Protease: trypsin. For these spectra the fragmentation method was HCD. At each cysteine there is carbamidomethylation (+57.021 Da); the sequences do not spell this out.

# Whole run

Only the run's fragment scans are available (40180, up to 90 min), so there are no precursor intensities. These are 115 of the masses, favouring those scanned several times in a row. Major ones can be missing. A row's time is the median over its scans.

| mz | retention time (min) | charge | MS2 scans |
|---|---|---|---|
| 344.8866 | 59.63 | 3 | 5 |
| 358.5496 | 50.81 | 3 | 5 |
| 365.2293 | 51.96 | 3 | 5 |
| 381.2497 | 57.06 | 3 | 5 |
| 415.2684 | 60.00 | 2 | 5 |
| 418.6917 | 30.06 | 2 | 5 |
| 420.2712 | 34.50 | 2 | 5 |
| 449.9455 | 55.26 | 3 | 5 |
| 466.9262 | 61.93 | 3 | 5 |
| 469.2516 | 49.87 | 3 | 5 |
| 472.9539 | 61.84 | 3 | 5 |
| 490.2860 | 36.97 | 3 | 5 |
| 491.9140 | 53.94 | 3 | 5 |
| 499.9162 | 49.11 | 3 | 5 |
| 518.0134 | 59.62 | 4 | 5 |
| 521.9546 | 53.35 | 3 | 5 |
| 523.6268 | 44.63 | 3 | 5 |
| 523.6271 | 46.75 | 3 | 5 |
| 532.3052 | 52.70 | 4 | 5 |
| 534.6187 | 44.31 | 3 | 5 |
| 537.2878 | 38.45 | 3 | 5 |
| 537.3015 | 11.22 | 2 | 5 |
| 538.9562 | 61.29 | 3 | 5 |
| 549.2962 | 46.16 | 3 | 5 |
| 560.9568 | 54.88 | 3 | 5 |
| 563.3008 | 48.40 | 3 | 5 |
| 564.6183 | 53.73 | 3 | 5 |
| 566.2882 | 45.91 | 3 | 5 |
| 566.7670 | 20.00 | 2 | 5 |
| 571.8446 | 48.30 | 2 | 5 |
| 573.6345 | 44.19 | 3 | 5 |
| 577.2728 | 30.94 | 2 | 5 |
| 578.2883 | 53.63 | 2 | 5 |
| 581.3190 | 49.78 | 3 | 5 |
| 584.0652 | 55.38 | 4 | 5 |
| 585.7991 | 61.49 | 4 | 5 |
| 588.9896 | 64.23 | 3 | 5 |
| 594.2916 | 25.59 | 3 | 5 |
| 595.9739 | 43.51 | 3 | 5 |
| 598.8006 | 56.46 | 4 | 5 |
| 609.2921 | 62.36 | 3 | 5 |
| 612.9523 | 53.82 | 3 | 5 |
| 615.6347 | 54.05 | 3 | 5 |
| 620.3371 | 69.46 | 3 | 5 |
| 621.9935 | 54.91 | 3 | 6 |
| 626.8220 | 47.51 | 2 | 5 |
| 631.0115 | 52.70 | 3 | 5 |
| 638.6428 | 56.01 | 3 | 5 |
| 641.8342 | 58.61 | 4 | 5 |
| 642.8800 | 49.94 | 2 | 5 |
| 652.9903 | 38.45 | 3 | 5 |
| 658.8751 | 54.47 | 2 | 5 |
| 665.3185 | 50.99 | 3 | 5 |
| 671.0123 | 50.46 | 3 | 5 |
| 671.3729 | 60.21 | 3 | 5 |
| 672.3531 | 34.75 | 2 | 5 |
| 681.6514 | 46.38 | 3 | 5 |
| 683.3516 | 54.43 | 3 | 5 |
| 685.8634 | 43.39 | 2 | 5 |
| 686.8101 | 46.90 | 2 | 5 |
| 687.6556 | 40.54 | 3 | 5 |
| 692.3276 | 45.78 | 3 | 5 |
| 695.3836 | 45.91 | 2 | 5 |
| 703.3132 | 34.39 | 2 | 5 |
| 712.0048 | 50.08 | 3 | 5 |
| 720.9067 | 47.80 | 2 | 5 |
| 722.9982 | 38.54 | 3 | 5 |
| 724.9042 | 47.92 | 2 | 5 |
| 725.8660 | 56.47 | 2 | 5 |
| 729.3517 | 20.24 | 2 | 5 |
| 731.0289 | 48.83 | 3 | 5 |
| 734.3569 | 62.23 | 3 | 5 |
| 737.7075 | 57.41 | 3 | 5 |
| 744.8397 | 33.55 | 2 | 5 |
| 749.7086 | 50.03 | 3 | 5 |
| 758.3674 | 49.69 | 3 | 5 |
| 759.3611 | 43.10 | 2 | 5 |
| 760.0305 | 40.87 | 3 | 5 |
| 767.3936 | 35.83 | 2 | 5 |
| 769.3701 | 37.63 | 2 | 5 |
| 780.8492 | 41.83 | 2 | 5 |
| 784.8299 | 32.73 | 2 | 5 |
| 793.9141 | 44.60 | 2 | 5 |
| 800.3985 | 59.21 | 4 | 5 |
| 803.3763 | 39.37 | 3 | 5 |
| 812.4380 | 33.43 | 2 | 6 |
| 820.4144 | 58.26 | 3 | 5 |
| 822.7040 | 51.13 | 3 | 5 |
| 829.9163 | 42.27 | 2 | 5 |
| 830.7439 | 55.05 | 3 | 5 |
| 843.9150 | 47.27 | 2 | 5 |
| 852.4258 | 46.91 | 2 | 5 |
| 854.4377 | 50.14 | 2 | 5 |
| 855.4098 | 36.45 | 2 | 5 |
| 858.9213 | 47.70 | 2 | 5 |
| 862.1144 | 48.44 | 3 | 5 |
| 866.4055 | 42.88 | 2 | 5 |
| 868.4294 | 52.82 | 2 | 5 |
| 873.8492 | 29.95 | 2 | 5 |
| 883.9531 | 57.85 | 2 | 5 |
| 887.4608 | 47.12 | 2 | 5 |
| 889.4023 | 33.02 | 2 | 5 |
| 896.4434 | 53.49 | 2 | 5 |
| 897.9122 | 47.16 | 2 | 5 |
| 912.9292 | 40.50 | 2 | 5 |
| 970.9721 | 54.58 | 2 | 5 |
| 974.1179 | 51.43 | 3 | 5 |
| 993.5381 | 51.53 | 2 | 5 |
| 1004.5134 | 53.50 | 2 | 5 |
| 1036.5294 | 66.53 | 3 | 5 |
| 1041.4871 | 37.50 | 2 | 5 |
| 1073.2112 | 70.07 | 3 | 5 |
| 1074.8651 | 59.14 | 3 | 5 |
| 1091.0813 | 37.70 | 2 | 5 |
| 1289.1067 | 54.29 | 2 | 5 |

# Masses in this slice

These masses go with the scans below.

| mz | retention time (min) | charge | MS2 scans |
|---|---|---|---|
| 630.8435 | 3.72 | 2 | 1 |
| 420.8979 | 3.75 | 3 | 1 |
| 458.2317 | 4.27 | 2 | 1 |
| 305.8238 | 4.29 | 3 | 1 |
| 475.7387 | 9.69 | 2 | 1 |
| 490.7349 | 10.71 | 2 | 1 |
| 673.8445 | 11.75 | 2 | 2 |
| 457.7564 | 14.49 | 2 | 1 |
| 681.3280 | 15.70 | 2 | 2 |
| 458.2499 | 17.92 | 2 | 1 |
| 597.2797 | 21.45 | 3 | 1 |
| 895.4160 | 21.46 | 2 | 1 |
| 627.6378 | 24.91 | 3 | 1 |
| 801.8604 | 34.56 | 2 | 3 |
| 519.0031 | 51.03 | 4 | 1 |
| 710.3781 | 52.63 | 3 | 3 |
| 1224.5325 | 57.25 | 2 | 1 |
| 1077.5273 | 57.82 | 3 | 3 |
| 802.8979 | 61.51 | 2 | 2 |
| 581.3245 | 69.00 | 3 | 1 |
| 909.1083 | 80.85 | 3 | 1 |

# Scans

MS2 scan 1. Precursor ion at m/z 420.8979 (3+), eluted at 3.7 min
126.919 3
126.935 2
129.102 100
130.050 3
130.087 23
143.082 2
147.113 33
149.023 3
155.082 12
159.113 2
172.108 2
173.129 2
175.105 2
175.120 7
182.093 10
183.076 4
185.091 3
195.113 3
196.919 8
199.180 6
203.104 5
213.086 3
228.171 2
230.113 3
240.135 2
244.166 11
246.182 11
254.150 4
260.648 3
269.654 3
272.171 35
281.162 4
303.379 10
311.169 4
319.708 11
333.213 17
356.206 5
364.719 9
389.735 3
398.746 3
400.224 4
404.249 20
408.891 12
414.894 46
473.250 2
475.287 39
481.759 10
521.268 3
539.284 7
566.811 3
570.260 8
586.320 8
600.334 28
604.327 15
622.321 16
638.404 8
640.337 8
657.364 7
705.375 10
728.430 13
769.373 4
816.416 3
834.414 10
Hits:
* QAVKETEAASVK (confident, 99%)
Fragment assignments:
147.113  y1
246.182  y2
333.213  y3
404.249  y4
475.287  y5
604.327  y6
705.375  y7
834.414  y8
481.759  y9++
566.811  y11++
657.364  b6
129.102  y1-H2O
130.087  y1-NH3
228.171  y2-H2O
586.320  y6-H2O
816.416  y8-H2O
473.250  y9-NH3++
182.093  b2-H2O
183.076  b2-NH3
281.162  b3-H2O
539.284  b5-NH3
269.654  b5-H2O++
640.337  b6-NH3
769.373  b7-NH3
172.108  a2
414.894  p-H2O+++
143.082  internal AA
230.113  internal AAS

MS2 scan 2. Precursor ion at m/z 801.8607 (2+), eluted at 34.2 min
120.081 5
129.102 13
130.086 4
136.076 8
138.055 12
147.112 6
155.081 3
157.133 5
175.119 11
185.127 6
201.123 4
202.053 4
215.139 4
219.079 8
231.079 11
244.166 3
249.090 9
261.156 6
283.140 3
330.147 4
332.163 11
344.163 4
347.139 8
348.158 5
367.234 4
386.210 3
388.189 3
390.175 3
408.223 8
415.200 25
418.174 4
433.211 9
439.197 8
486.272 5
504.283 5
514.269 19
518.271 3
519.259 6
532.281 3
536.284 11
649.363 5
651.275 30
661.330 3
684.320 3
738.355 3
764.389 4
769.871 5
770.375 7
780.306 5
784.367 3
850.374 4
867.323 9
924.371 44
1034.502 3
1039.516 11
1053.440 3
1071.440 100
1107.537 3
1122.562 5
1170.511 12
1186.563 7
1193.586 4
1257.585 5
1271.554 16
Hits:
* ALM[Oxidation]TVFGSEPDM[Dioxidation]TR (probable, 90%)
Fragment assignments:
175.119  y1
439.197  y3
651.275  y5
924.371  y8
1071.440  y9
1170.511  y10
1271.554  y11
185.127  b2
332.163  b3
433.211  b4
532.281  b5
415.200  b4-H2O
514.269  b5-H2O
157.133  a2
504.283  a5
201.123  internal TV
231.079  internal M[Oxidation]T-H2O
249.090  internal M[Oxidation]T
330.147  internal M[Oxidation]TV-H2O
348.158  internal M[Oxidation]TV
120.081  immonium F

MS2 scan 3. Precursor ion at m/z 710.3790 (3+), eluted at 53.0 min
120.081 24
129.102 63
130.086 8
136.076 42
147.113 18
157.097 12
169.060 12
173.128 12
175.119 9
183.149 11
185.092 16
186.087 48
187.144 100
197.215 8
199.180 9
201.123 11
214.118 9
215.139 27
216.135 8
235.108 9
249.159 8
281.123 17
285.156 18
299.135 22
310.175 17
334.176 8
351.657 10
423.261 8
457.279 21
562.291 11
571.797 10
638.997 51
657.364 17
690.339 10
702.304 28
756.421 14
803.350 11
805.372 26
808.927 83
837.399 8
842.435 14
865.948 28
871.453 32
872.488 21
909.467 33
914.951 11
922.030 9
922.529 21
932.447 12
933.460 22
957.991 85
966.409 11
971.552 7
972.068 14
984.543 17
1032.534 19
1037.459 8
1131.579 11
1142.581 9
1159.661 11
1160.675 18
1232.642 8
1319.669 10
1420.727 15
Hits:
* TLPSNPVTSTVVKDEESGIR (probable, 90%)
Fragment assignments:
175.119  y1
690.339  y6
805.372  y7
933.460  y8
1032.534  y9
1131.579  y10
1232.642  y11
1319.669  y12
1420.727  y13
808.927  y15++
865.948  y16++
909.467  y17++
957.991  y18++
638.997  y18+++
215.139  b2
187.144  a2
281.123  internal PSN-H2O
299.135  internal PSN

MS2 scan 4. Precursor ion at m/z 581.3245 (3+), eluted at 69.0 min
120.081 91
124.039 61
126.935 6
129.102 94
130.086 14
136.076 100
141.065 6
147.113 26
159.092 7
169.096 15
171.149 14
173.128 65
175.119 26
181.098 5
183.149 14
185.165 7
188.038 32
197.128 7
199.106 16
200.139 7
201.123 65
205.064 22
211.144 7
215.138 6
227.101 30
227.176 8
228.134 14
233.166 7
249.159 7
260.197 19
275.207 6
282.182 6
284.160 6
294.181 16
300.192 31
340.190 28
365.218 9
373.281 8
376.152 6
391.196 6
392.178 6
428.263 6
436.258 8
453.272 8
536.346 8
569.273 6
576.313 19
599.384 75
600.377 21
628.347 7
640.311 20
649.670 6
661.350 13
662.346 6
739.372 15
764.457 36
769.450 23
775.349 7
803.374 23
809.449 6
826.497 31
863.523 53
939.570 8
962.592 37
Hits:
* GM[Oxidation]PPVAAYLNIPEIIK (confident, 99%)
Fragment assignments:
147.113  y1
260.197  y2
373.281  y3
599.384  y5
300.192  y5++
826.497  y7
769.450  y14++
205.064  b2
569.273  b6
640.311  b7
803.374  b8
129.102  y1-H2O
130.086  y1-NH3
141.065  b2-CH4SO
576.313  b7-CH4SO
739.372  b8-CH4SO
294.181  internal PPV
365.218  internal PPVA
391.196  internal YLN
436.258  internal PPVAA
453.272  internal IPEI
136.076  immonium Y

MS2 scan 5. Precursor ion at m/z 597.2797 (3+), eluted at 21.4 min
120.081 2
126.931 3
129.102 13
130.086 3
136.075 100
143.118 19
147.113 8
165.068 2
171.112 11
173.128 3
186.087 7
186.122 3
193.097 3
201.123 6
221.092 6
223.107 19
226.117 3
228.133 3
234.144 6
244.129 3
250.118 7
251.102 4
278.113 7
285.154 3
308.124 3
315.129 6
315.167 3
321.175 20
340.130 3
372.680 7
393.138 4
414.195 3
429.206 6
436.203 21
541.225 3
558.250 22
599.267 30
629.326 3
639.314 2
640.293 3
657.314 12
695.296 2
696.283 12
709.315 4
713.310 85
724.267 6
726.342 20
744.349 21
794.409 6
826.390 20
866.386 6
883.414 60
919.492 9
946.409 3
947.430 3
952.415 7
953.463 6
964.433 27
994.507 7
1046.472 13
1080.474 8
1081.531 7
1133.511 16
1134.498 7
Hits:
* DKGQEVSYGINYDSSK (confident, 99%)
Fragment assignments:
147.113  y1
234.144  y2
321.175  y3
436.203  y4
599.267  y5
713.310  y6
826.390  y7
883.414  y8
1046.472  y9
1133.511  y10
244.129  b2
429.206  b4
558.250  b5
657.314  b6
744.349  b7
372.680  b7++
964.433  b9
129.102  y1-H2O
130.086  y1-NH3
695.296  y6-H2O
696.283  y6-NH3
866.386  y8-NH3
226.117  b2-H2O
541.225  b5-NH3
639.314  b6-H2O
640.293  b6-NH3
726.342  b7-H2O
629.326  a6
143.118  internal GI-CO
171.112  internal GI
186.087  internal GQ
186.122  internal KG
193.097  internal YG-CO
221.092  internal YG
223.107  internal SY-CO
228.133  internal IN
250.118  internal NY-CO
251.102  internal SY
278.113  internal NY
285.154  internal GIN
308.124  internal SYG
315.129  internal GQE
393.138  internal NYD
414.195  internal GQEV
136.075  immonium Y

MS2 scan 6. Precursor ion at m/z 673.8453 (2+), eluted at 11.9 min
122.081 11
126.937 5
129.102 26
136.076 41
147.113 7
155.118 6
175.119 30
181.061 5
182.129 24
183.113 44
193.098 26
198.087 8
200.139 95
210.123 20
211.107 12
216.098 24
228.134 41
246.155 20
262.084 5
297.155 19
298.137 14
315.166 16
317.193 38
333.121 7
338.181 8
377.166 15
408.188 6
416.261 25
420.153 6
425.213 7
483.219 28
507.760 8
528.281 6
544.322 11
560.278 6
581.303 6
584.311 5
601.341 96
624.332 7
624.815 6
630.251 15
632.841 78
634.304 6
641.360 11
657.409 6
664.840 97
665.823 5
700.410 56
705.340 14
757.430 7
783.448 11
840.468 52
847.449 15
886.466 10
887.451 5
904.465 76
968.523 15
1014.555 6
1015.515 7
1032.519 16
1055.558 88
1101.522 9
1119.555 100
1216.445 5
Hits:
* QVSQGM[Oxidation]VGQVAAR (confident, 99%)
Fragment assignments:
175.119  y1
246.155  y2
317.193  y3
416.261  y4
544.322  y5
601.341  y6
700.410  y7
847.449  y8
904.465  y9
1032.519  y10
1119.555  y11
560.278  y11++
228.134  b2
315.166  b3
584.311  y6-NH3
783.448  y8-CH4SO
840.468  y9-CH4SO
968.523  y10-CH4SO
1055.558  y11-CH4SO
528.281  y11-CH4SO++
210.123  b2-H2O
211.107  b2-NH3
297.155  b3-H2O
298.137  b3-NH3
425.213  b4-H2O
483.219  b5-NH3
630.251  b6-NH3
200.139  a2
664.840  p-H2O++
198.087  internal SQ-H2O
216.098  internal SQ
333.121  internal QGM[Oxidation]
420.153  internal SQGM[Oxidation]

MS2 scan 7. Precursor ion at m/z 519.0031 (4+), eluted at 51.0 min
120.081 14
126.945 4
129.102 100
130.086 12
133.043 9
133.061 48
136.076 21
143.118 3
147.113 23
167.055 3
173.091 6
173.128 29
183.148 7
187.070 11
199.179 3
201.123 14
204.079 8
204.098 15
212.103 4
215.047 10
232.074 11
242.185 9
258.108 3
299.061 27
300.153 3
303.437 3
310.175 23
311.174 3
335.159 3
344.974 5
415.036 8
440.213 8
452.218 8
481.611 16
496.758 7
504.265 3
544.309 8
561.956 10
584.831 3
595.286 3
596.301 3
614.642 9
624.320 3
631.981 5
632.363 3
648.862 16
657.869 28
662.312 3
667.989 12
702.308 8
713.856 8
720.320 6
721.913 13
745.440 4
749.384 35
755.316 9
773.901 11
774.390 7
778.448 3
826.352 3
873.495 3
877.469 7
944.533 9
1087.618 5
Hits:
* ACTGHGLECPLKPNVEYK (confident, 99%)
Fragment assignments:
147.113  y1
310.175  y2
749.384  y6
877.469  y7
1087.618  y9
544.309  y9++
624.320  y10++
773.901  y13++
561.956  y14+++
614.642  y16+++
667.989  y17+++
232.074  b2
826.352  b8
129.102  y1-H2O
130.086  y1-NH3
204.079  a2
300.153  internal GLE
311.174  internal PNV
440.213  internal PNVE
133.043  immonium C(cam)
136.076  immonium Y

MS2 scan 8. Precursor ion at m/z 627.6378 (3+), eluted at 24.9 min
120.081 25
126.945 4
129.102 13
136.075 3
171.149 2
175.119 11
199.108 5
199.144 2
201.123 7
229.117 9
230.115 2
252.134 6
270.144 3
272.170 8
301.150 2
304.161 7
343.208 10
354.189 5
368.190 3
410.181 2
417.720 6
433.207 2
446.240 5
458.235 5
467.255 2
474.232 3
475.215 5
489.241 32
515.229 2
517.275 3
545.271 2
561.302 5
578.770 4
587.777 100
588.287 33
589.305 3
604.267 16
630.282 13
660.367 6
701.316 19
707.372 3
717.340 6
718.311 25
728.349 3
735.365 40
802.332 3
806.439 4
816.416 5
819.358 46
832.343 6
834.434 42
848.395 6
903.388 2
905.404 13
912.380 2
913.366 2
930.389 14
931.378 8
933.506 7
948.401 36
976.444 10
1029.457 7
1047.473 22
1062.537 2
Hits: unidentified

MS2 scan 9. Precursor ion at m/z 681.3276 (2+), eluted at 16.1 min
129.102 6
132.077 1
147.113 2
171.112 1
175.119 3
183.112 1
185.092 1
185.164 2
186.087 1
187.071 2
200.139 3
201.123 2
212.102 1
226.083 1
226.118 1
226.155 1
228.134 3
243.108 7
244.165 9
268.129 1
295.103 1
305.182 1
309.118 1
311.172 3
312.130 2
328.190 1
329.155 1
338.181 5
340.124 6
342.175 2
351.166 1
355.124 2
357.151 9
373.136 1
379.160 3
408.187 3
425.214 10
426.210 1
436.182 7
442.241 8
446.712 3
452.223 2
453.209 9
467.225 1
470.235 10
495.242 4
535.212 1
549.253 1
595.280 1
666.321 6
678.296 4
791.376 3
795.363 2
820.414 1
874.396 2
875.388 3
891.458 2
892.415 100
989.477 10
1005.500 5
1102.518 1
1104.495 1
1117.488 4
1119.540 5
Hits:
* GGQNIPEAQEYR (confident, 99%)
Fragment assignments:
175.119  y1
338.181  y2
467.225  y3
595.280  y4
666.321  y5
795.363  y6
892.415  y7
446.712  y7++
1005.500  y8
1119.540  y9
243.108  b3
357.151  b4
470.235  b5
875.388  y7-NH3
1102.518  y9-NH3
226.083  b3-NH3
340.124  b4-NH3
452.223  b5-H2O
453.209  b5-NH3
329.155  a4
442.241  a5
186.087  internal GQ
200.139  internal NI-CO
228.134  internal NI
Likely co-fragmented peptide: EGADPTIEDETGK, 2+, precursor 681.30. Ions: y1 147.113, b2 187.071, y3 305.182, b4 373.136, y5 549.253, y6 678.296, y7 791.376, y9 989.477

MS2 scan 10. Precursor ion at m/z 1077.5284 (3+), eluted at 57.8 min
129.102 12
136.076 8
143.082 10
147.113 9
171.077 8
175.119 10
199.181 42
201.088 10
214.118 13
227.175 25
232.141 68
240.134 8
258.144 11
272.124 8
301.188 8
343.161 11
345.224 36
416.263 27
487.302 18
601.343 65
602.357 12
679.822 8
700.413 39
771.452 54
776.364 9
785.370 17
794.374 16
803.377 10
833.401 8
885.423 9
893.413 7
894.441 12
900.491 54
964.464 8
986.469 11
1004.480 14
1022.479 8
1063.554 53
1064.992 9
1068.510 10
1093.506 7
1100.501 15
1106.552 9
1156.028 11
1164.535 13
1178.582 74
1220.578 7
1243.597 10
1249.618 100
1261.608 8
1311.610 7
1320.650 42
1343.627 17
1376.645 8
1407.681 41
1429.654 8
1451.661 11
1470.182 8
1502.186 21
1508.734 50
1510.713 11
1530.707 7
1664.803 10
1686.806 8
Hits: not identified

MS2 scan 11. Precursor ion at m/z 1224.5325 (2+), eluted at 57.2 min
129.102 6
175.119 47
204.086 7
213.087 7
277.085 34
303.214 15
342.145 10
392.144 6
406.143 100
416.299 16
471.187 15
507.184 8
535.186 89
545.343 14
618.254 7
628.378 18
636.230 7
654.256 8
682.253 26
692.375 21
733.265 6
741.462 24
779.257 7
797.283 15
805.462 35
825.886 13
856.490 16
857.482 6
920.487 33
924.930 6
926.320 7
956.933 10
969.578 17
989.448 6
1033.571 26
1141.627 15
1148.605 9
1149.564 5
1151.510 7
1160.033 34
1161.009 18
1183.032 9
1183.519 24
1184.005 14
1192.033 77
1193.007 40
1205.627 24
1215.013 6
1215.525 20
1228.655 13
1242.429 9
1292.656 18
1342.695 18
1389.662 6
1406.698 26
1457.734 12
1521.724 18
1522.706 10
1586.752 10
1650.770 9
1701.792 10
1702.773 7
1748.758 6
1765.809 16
Hits:
* QFMEFDEDNSGDIDIM[Oxidation]ELKR (probable, 90%)
Fragment assignments:
175.119  y1
303.214  y2
416.299  y3
545.343  y4
692.375  y5
805.462  y6
920.487  y7
1033.571  y8
1148.605  y9
1205.627  y10
1292.656  y11
1406.698  y12
1521.724  y13
1650.770  y14
825.886  y14++
1765.809  y15
956.933  y16++
628.378  y5-CH4SO
741.462  y6-CH4SO
856.490  y7-CH4SO
969.578  y8-CH4SO
1141.627  y10-CH4SO
1228.655  y11-CH4SO
1342.695  y12-CH4SO
1389.662  y12-NH3
1457.734  y13-CH4SO
1701.792  y15-CH4SO
1748.758  y15-NH3
924.930  y16-CH4SO++
1151.510  y19-H2O++
1215.525  p-H2O++
392.144  internal EFD

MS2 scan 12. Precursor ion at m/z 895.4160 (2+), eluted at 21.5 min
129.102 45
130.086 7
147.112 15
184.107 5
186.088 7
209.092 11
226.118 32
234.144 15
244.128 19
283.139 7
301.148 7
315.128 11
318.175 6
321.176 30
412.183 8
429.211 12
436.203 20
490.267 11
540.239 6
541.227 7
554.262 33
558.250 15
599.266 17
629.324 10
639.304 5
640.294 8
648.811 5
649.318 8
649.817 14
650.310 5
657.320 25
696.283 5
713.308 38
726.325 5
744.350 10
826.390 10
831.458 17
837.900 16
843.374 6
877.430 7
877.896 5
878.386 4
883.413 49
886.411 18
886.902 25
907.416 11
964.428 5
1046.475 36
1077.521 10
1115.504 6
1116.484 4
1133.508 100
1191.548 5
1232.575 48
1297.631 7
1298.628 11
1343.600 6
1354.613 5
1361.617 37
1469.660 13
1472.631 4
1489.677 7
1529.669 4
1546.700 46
Same neutral mass as scan 5, in a different charge state and at about the same time. Recurring here: that scan's y3, y4, y5, y6, y7, y8, y9 and y10.
Hits:
* DKGQEVSYGINYDSSK (confident, 99%)
Fragment assignments:
147.112  y1
234.144  y2
321.176  y3
436.203  y4
599.266  y5
713.308  y6
826.390  y7
883.413  y8
1046.475  y9
1133.508  y10
1232.575  y11
1361.617  y12
1489.677  y13
1546.700  y14
837.900  y15++
244.128  b2
301.148  b3
429.211  b4
558.250  b5
657.320  b6
744.350  b7
907.416  b8
964.428  b9
1077.521  b10
1354.613  b12
1469.660  b13
129.102  y1-H2O
130.086  y1-NH3
696.283  y6-NH3
1115.504  y10-H2O
1116.484  y10-NH3
1343.600  y12-H2O
1529.669  y14-NH3
226.118  b2-H2O
283.139  b3-H2O
412.183  b4-NH3
540.239  b5-H2O
541.227  b5-NH3
639.304  b6-H2O
640.294  b6-NH3
726.325  b13-H2O++
629.324  a6
886.411  p-H2O++
886.902  p-NH3++
186.088  internal GQ
315.128  internal GQE

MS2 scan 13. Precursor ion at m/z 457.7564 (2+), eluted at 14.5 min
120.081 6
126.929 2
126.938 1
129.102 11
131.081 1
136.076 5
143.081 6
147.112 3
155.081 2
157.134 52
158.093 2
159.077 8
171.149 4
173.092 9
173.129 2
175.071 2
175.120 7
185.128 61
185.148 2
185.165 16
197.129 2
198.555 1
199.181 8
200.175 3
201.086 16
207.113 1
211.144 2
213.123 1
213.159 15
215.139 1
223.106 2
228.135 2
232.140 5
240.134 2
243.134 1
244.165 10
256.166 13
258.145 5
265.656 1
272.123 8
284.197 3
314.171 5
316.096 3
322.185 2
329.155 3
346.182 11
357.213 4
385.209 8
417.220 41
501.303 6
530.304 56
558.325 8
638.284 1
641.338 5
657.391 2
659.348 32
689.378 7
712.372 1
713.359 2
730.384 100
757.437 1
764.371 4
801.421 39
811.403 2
Hits:
* LAAEIANGR (possible, 50%)
* LAAELANGR (possible, 50%)
Fragment assignments, assuming the first:
175.120  y1
232.140  y2
346.182  y3
417.220  y4
530.304  y5
265.656  y5++
659.348  y6
730.384  y7
801.421  y8
185.128  b2
256.166  b3
385.209  b4
158.093  y1-NH3
329.155  y3-NH3
641.338  y6-H2O
712.372  y7-H2O
713.359  y7-NH3
157.134  a2
357.213  a4
143.081  internal AA
173.092  internal AE-CO
201.086  internal AE
215.139  internal EI-CO
243.134  internal EI
272.123  internal AAE
314.171  internal AEI

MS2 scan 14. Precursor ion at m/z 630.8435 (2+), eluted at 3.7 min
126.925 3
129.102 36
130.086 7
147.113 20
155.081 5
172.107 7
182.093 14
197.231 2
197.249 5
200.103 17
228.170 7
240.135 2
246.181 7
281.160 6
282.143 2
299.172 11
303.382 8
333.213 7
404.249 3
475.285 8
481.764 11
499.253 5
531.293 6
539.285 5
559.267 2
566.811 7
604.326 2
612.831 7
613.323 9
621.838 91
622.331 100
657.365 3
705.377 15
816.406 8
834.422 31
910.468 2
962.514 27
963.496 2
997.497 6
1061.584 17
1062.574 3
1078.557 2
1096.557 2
The same neutral mass as scan 1, at another charge and at about the same time. Shared peaks include that scan's y3, y4, y5, y6, y7, y8, y9++ and y11++.
Hits:
* QAVKETEAASVK (confident, 99%)
Fragment assignments:
147.113  y1
246.181  y2
333.213  y3
404.249  y4
475.285  y5
604.326  y6
705.377  y7
834.422  y8
962.514  y9
481.764  y9++
1061.584  y10
531.293  y10++
566.811  y11++
200.103  b2
299.172  b3
657.365  b6
129.102  y1-H2O
130.086  y1-NH3
228.170  y2-H2O
816.406  y8-H2O
182.093  b2-H2O
281.160  b3-H2O
282.143  b3-NH3
539.285  b5-NH3
910.468  b9-H2O
997.497  b10-H2O
499.253  b10-H2O++
1096.557  b11-H2O
172.107  a2
621.838  p-H2O++
622.331  p-NH3++

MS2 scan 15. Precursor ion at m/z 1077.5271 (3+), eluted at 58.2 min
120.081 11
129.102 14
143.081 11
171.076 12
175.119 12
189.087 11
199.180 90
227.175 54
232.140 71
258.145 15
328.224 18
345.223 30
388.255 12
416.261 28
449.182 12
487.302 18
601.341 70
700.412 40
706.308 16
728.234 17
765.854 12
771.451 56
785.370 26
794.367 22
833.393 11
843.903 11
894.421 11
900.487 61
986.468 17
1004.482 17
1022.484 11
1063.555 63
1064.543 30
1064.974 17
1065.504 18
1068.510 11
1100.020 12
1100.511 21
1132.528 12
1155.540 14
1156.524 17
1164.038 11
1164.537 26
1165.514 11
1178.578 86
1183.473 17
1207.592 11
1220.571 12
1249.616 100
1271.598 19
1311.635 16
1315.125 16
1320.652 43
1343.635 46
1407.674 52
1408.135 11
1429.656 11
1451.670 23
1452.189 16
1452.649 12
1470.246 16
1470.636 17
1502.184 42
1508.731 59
Hits: not identified

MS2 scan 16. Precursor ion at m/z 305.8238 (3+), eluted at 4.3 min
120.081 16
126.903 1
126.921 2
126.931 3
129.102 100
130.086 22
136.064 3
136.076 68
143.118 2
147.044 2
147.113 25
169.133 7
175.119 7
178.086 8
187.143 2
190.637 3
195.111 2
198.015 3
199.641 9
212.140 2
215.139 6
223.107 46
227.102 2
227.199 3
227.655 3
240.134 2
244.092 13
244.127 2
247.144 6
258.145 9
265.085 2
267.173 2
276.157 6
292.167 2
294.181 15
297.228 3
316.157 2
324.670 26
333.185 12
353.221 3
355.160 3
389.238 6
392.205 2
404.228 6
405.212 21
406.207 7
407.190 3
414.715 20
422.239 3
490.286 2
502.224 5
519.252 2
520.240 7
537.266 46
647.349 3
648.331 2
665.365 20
Hits:
* SYKDQFK (confident, 99%)
Fragment assignments:
147.113  y1
294.181  y2
422.239  y3
537.266  y4
665.365  y5
333.185  y5++
414.715  y6++
129.102  y1-H2O
130.086  y1-NH3
404.228  y3-H2O
405.212  y3-NH3
519.252  y4-H2O
520.240  y4-NH3
647.349  y5-H2O
648.331  y5-NH3
324.670  y5-NH3++
406.207  y6-NH3++
223.107  a2
244.092  internal DQ
244.127  internal KD
292.167  internal YK
407.190  internal YKD
120.081  immonium F
136.076  immonium Y

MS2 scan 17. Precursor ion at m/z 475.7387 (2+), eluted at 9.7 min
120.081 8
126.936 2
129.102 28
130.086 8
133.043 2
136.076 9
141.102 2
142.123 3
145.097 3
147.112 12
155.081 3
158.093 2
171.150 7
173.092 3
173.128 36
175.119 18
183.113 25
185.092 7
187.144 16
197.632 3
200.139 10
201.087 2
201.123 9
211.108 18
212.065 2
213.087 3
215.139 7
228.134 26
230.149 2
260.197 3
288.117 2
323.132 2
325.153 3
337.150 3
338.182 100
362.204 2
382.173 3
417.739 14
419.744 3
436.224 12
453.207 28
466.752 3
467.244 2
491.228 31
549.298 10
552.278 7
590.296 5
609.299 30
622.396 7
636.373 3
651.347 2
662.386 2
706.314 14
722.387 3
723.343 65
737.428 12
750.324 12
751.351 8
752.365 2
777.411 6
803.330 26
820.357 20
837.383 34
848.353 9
Hits:
* LNNGVDYR (confident, 99%)
Fragment assignments:
175.119  y1
338.182  y2
453.207  y3
552.278  y4
609.299  y5
723.343  y6
837.383  y7
228.134  b2
158.093  y1-NH3
706.314  y6-NH3
820.357  y7-NH3
211.108  b2-NH3
325.153  b3-NH3
382.173  b4-NH3
200.139  a2
136.076  immonium Y

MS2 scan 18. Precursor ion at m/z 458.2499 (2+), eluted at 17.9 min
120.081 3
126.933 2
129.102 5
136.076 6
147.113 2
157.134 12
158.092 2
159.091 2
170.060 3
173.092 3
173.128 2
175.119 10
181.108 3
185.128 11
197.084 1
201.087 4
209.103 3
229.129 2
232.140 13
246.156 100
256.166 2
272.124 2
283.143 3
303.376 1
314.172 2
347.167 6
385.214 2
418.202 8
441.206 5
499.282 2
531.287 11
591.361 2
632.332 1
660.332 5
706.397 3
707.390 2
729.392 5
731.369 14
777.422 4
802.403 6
Hits:
* LAAEIAN[Deamidated]GR (possible, 50%)
* LAAELAN[Deamidated]GR (possible, 50%)
Fragment assignments, assuming the first:
175.119  y1
232.140  y2
347.167  y3
418.202  y4
531.287  y5
660.332  y6
731.369  y7
802.403  y8
185.128  b2
256.166  b3
158.092  y1-NH3
157.134  a2
272.124  internal AAE
314.172  internal AEI

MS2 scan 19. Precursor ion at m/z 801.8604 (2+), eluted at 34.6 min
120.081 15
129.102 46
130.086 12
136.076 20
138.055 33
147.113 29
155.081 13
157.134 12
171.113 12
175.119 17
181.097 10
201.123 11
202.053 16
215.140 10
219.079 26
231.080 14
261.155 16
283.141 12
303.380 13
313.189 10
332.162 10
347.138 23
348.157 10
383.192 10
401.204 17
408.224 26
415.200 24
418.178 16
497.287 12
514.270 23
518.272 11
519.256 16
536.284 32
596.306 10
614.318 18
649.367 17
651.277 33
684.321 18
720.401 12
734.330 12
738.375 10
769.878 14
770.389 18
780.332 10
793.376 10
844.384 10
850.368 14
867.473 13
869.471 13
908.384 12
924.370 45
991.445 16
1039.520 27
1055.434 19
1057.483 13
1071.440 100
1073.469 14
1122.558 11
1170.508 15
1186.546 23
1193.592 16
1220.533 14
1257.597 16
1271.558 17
Same precursor as scan 2 and at about the same time. Recurring here: that scan's b3, y1, y5, y8, y9, y10 and y11.
Hits:
* ALM[Oxidation]TVFGSEPDM[Dioxidation]TR (probable, 85%)
Fragment assignments:
175.119  y1
651.277  y5
924.370  y8
1071.440  y9
1170.508  y10
1271.558  y11
332.162  b3
415.200  b4-H2O
514.270  b5-H2O
157.134  a2
348.157  internal M[Oxidation]TV
120.081  immonium F

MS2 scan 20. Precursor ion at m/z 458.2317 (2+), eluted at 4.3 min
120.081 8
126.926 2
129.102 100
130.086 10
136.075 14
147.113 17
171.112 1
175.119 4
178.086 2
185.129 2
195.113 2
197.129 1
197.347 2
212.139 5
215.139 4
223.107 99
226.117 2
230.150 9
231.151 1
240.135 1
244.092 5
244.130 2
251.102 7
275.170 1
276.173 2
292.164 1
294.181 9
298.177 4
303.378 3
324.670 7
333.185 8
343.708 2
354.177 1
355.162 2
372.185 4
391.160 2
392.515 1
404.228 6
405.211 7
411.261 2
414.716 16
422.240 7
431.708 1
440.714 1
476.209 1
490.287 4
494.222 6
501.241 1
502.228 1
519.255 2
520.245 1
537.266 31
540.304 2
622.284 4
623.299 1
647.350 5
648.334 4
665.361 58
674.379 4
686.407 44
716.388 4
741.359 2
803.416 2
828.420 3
The same neutral mass as scan 16, in a different charge state and at about the same time. The peaks in common include scan 16's y1, y2, y3, y4, y5, y5++ and y6++.
Hits:
* SYKDQFK (confident, 99%)
Fragment assignments:
147.113  y1
294.181  y2
422.240  y3
537.266  y4
665.361  y5
333.185  y5++
828.420  y6
414.716  y6++
251.102  b2
494.222  b4
622.284  b5
129.102  y1-H2O
130.086  y1-NH3
404.228  y3-H2O
405.211  y3-NH3
519.255  y4-H2O
520.245  y4-NH3
647.350  y5-H2O
648.334  y5-NH3
324.670  y5-NH3++
476.209  b4-H2O
223.107  a2
244.092  internal DQ
244.130  internal KD
292.164  internal YK
372.185  internal KDQ
391.160  internal DQF
120.081  immonium F
136.075  immonium Y

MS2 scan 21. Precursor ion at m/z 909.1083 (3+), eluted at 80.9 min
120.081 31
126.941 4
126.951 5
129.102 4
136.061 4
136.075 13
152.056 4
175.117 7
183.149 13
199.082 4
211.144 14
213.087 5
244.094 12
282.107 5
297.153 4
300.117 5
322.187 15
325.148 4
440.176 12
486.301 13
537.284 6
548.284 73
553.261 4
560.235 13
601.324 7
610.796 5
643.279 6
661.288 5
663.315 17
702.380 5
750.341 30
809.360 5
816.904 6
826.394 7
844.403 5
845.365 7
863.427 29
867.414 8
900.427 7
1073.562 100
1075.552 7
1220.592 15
Hits:
* ENVDLSSVFTPDSIM[Oxidation]PLLSDPEFR isolated at M+1 (confident, 99%)
Fragment assignments:
175.117  y1
322.187  y2
548.284  y4
663.315  y5
750.341  y6
863.427  y7
1073.562  y9
537.284  y9++
1220.592  y10
610.796  y10++
816.904  y14++
867.414  y15++
244.094  b2
844.403  b8
325.148  b3-H2O
440.176  b4-H2O
553.261  b5-H2O
826.394  b8-H2O
183.149  internal PL-CO
211.144  internal PL
213.087  internal PD
282.107  internal PDS-H2O
300.117  internal PDS
560.235  internal PDSIM[Oxidation]
120.081  immonium F

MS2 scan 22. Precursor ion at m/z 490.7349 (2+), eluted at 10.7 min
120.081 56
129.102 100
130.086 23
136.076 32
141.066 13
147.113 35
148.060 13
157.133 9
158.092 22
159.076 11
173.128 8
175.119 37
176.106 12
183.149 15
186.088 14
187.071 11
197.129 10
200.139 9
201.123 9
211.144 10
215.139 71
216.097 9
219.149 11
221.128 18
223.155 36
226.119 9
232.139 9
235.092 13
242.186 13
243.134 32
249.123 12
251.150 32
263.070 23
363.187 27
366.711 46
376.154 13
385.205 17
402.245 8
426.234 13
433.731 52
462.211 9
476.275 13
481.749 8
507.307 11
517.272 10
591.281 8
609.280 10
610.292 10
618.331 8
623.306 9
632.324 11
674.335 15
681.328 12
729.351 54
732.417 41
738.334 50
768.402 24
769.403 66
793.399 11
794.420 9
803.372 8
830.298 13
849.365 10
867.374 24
Hits:
* LEDM[Oxidation]IKSE (confident, 99%)
Fragment assignments:
148.060  y1
235.092  y2
363.187  y3
476.275  y4
623.306  y5
738.334  y6
867.374  y7
243.134  b2
674.335  y6-CH4SO
803.372  y7-CH4SO
849.365  y7-H2O
729.351  b6-NH3
769.403  b7-CH4SO
215.139  a2
376.154  internal DM[Oxidation]I

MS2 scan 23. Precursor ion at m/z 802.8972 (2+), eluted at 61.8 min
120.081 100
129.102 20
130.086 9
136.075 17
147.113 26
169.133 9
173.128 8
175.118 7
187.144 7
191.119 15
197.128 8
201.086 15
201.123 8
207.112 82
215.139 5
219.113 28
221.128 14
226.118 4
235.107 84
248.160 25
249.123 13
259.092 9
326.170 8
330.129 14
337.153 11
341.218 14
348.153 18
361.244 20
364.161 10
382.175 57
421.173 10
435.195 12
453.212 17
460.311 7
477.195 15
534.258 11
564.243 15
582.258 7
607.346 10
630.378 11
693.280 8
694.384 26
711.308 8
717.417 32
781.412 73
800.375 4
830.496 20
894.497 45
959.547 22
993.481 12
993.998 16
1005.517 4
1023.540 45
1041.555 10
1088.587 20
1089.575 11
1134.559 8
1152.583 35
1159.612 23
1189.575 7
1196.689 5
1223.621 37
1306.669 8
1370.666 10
Hits:
* SFFAEEISSM[Oxidation]VLTK (confident, 99%)
Fragment assignments:
147.113  y1
248.160  y2
361.244  y3
460.311  y4
607.346  y5
694.384  y6
781.412  y7
894.497  y8
1023.540  y9
1152.583  y10
1223.621  y11
235.107  b2
382.175  b3
453.212  b4
582.258  b5
711.308  b6
129.102  y1-H2O
130.086  y1-NH3
630.378  y6-CH4SO
717.417  y7-CH4SO
830.496  y8-CH4SO
959.547  y9-CH4SO
1005.517  y9-H2O
1088.587  y10-CH4SO
1134.559  y10-H2O
1159.612  y11-CH4SO
364.161  b3-H2O
435.195  b4-H2O
564.243  b5-H2O
693.280  b6-H2O
207.112  a2
173.128  internal IS-CO
187.144  internal LT-CO
191.119  internal FA-CO
197.128  internal LT-H2O
201.086  internal AE
201.123  internal IS
215.139  internal LT
219.113  internal FA
259.092  internal EE
330.129  internal AEE
348.153  internal FAE
421.173  internal SSM[Oxidation]V
477.195  internal FAEE
120.081  immonium F

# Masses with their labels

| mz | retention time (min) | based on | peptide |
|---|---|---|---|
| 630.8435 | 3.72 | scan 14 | QAVKETEAASVK |
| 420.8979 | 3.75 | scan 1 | QAVKETEAASVK |
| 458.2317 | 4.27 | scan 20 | SYKDQFK |
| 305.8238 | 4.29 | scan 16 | SYKDQFK |
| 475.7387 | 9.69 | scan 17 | LNNGVDYR |
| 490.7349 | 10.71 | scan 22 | LEDM[Oxidation]IKSE |
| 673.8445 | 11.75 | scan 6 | QVSQGM[Oxidation]VGQVAAR |
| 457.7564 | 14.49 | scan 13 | LAAEIANGR (I or L uncertain) |
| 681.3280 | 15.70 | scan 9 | GGQNIPEAQEYR |
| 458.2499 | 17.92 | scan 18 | LAAEIAN[Deamidated]GR (I or L uncertain) |
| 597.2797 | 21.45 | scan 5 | DKGQEVSYGINYDSSK |
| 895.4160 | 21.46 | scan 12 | DKGQEVSYGINYDSSK |
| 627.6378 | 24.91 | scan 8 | unlabelled |
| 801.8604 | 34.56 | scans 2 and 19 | ALM[Oxidation]TVFGSEPDM[Dioxidation]TR |
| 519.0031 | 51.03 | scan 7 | ACTGHGLECPLKPNVEYK |
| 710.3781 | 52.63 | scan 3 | TLPSNPVTSTVVKDEESGIR |
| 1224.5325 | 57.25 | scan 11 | QFMEFDEDNSGDIDIM[Oxidation]ELKR |
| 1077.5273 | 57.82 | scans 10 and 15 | unlabelled |
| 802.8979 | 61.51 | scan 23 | SFFAEEISSM[Oxidation]VLTK |
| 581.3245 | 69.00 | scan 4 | GM[Oxidation]PPVAAYLNIPEIIK |
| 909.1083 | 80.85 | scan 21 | ENVDLSSVFTPDSIM[Oxidation]PLLSDPEFR isolated at M+1 |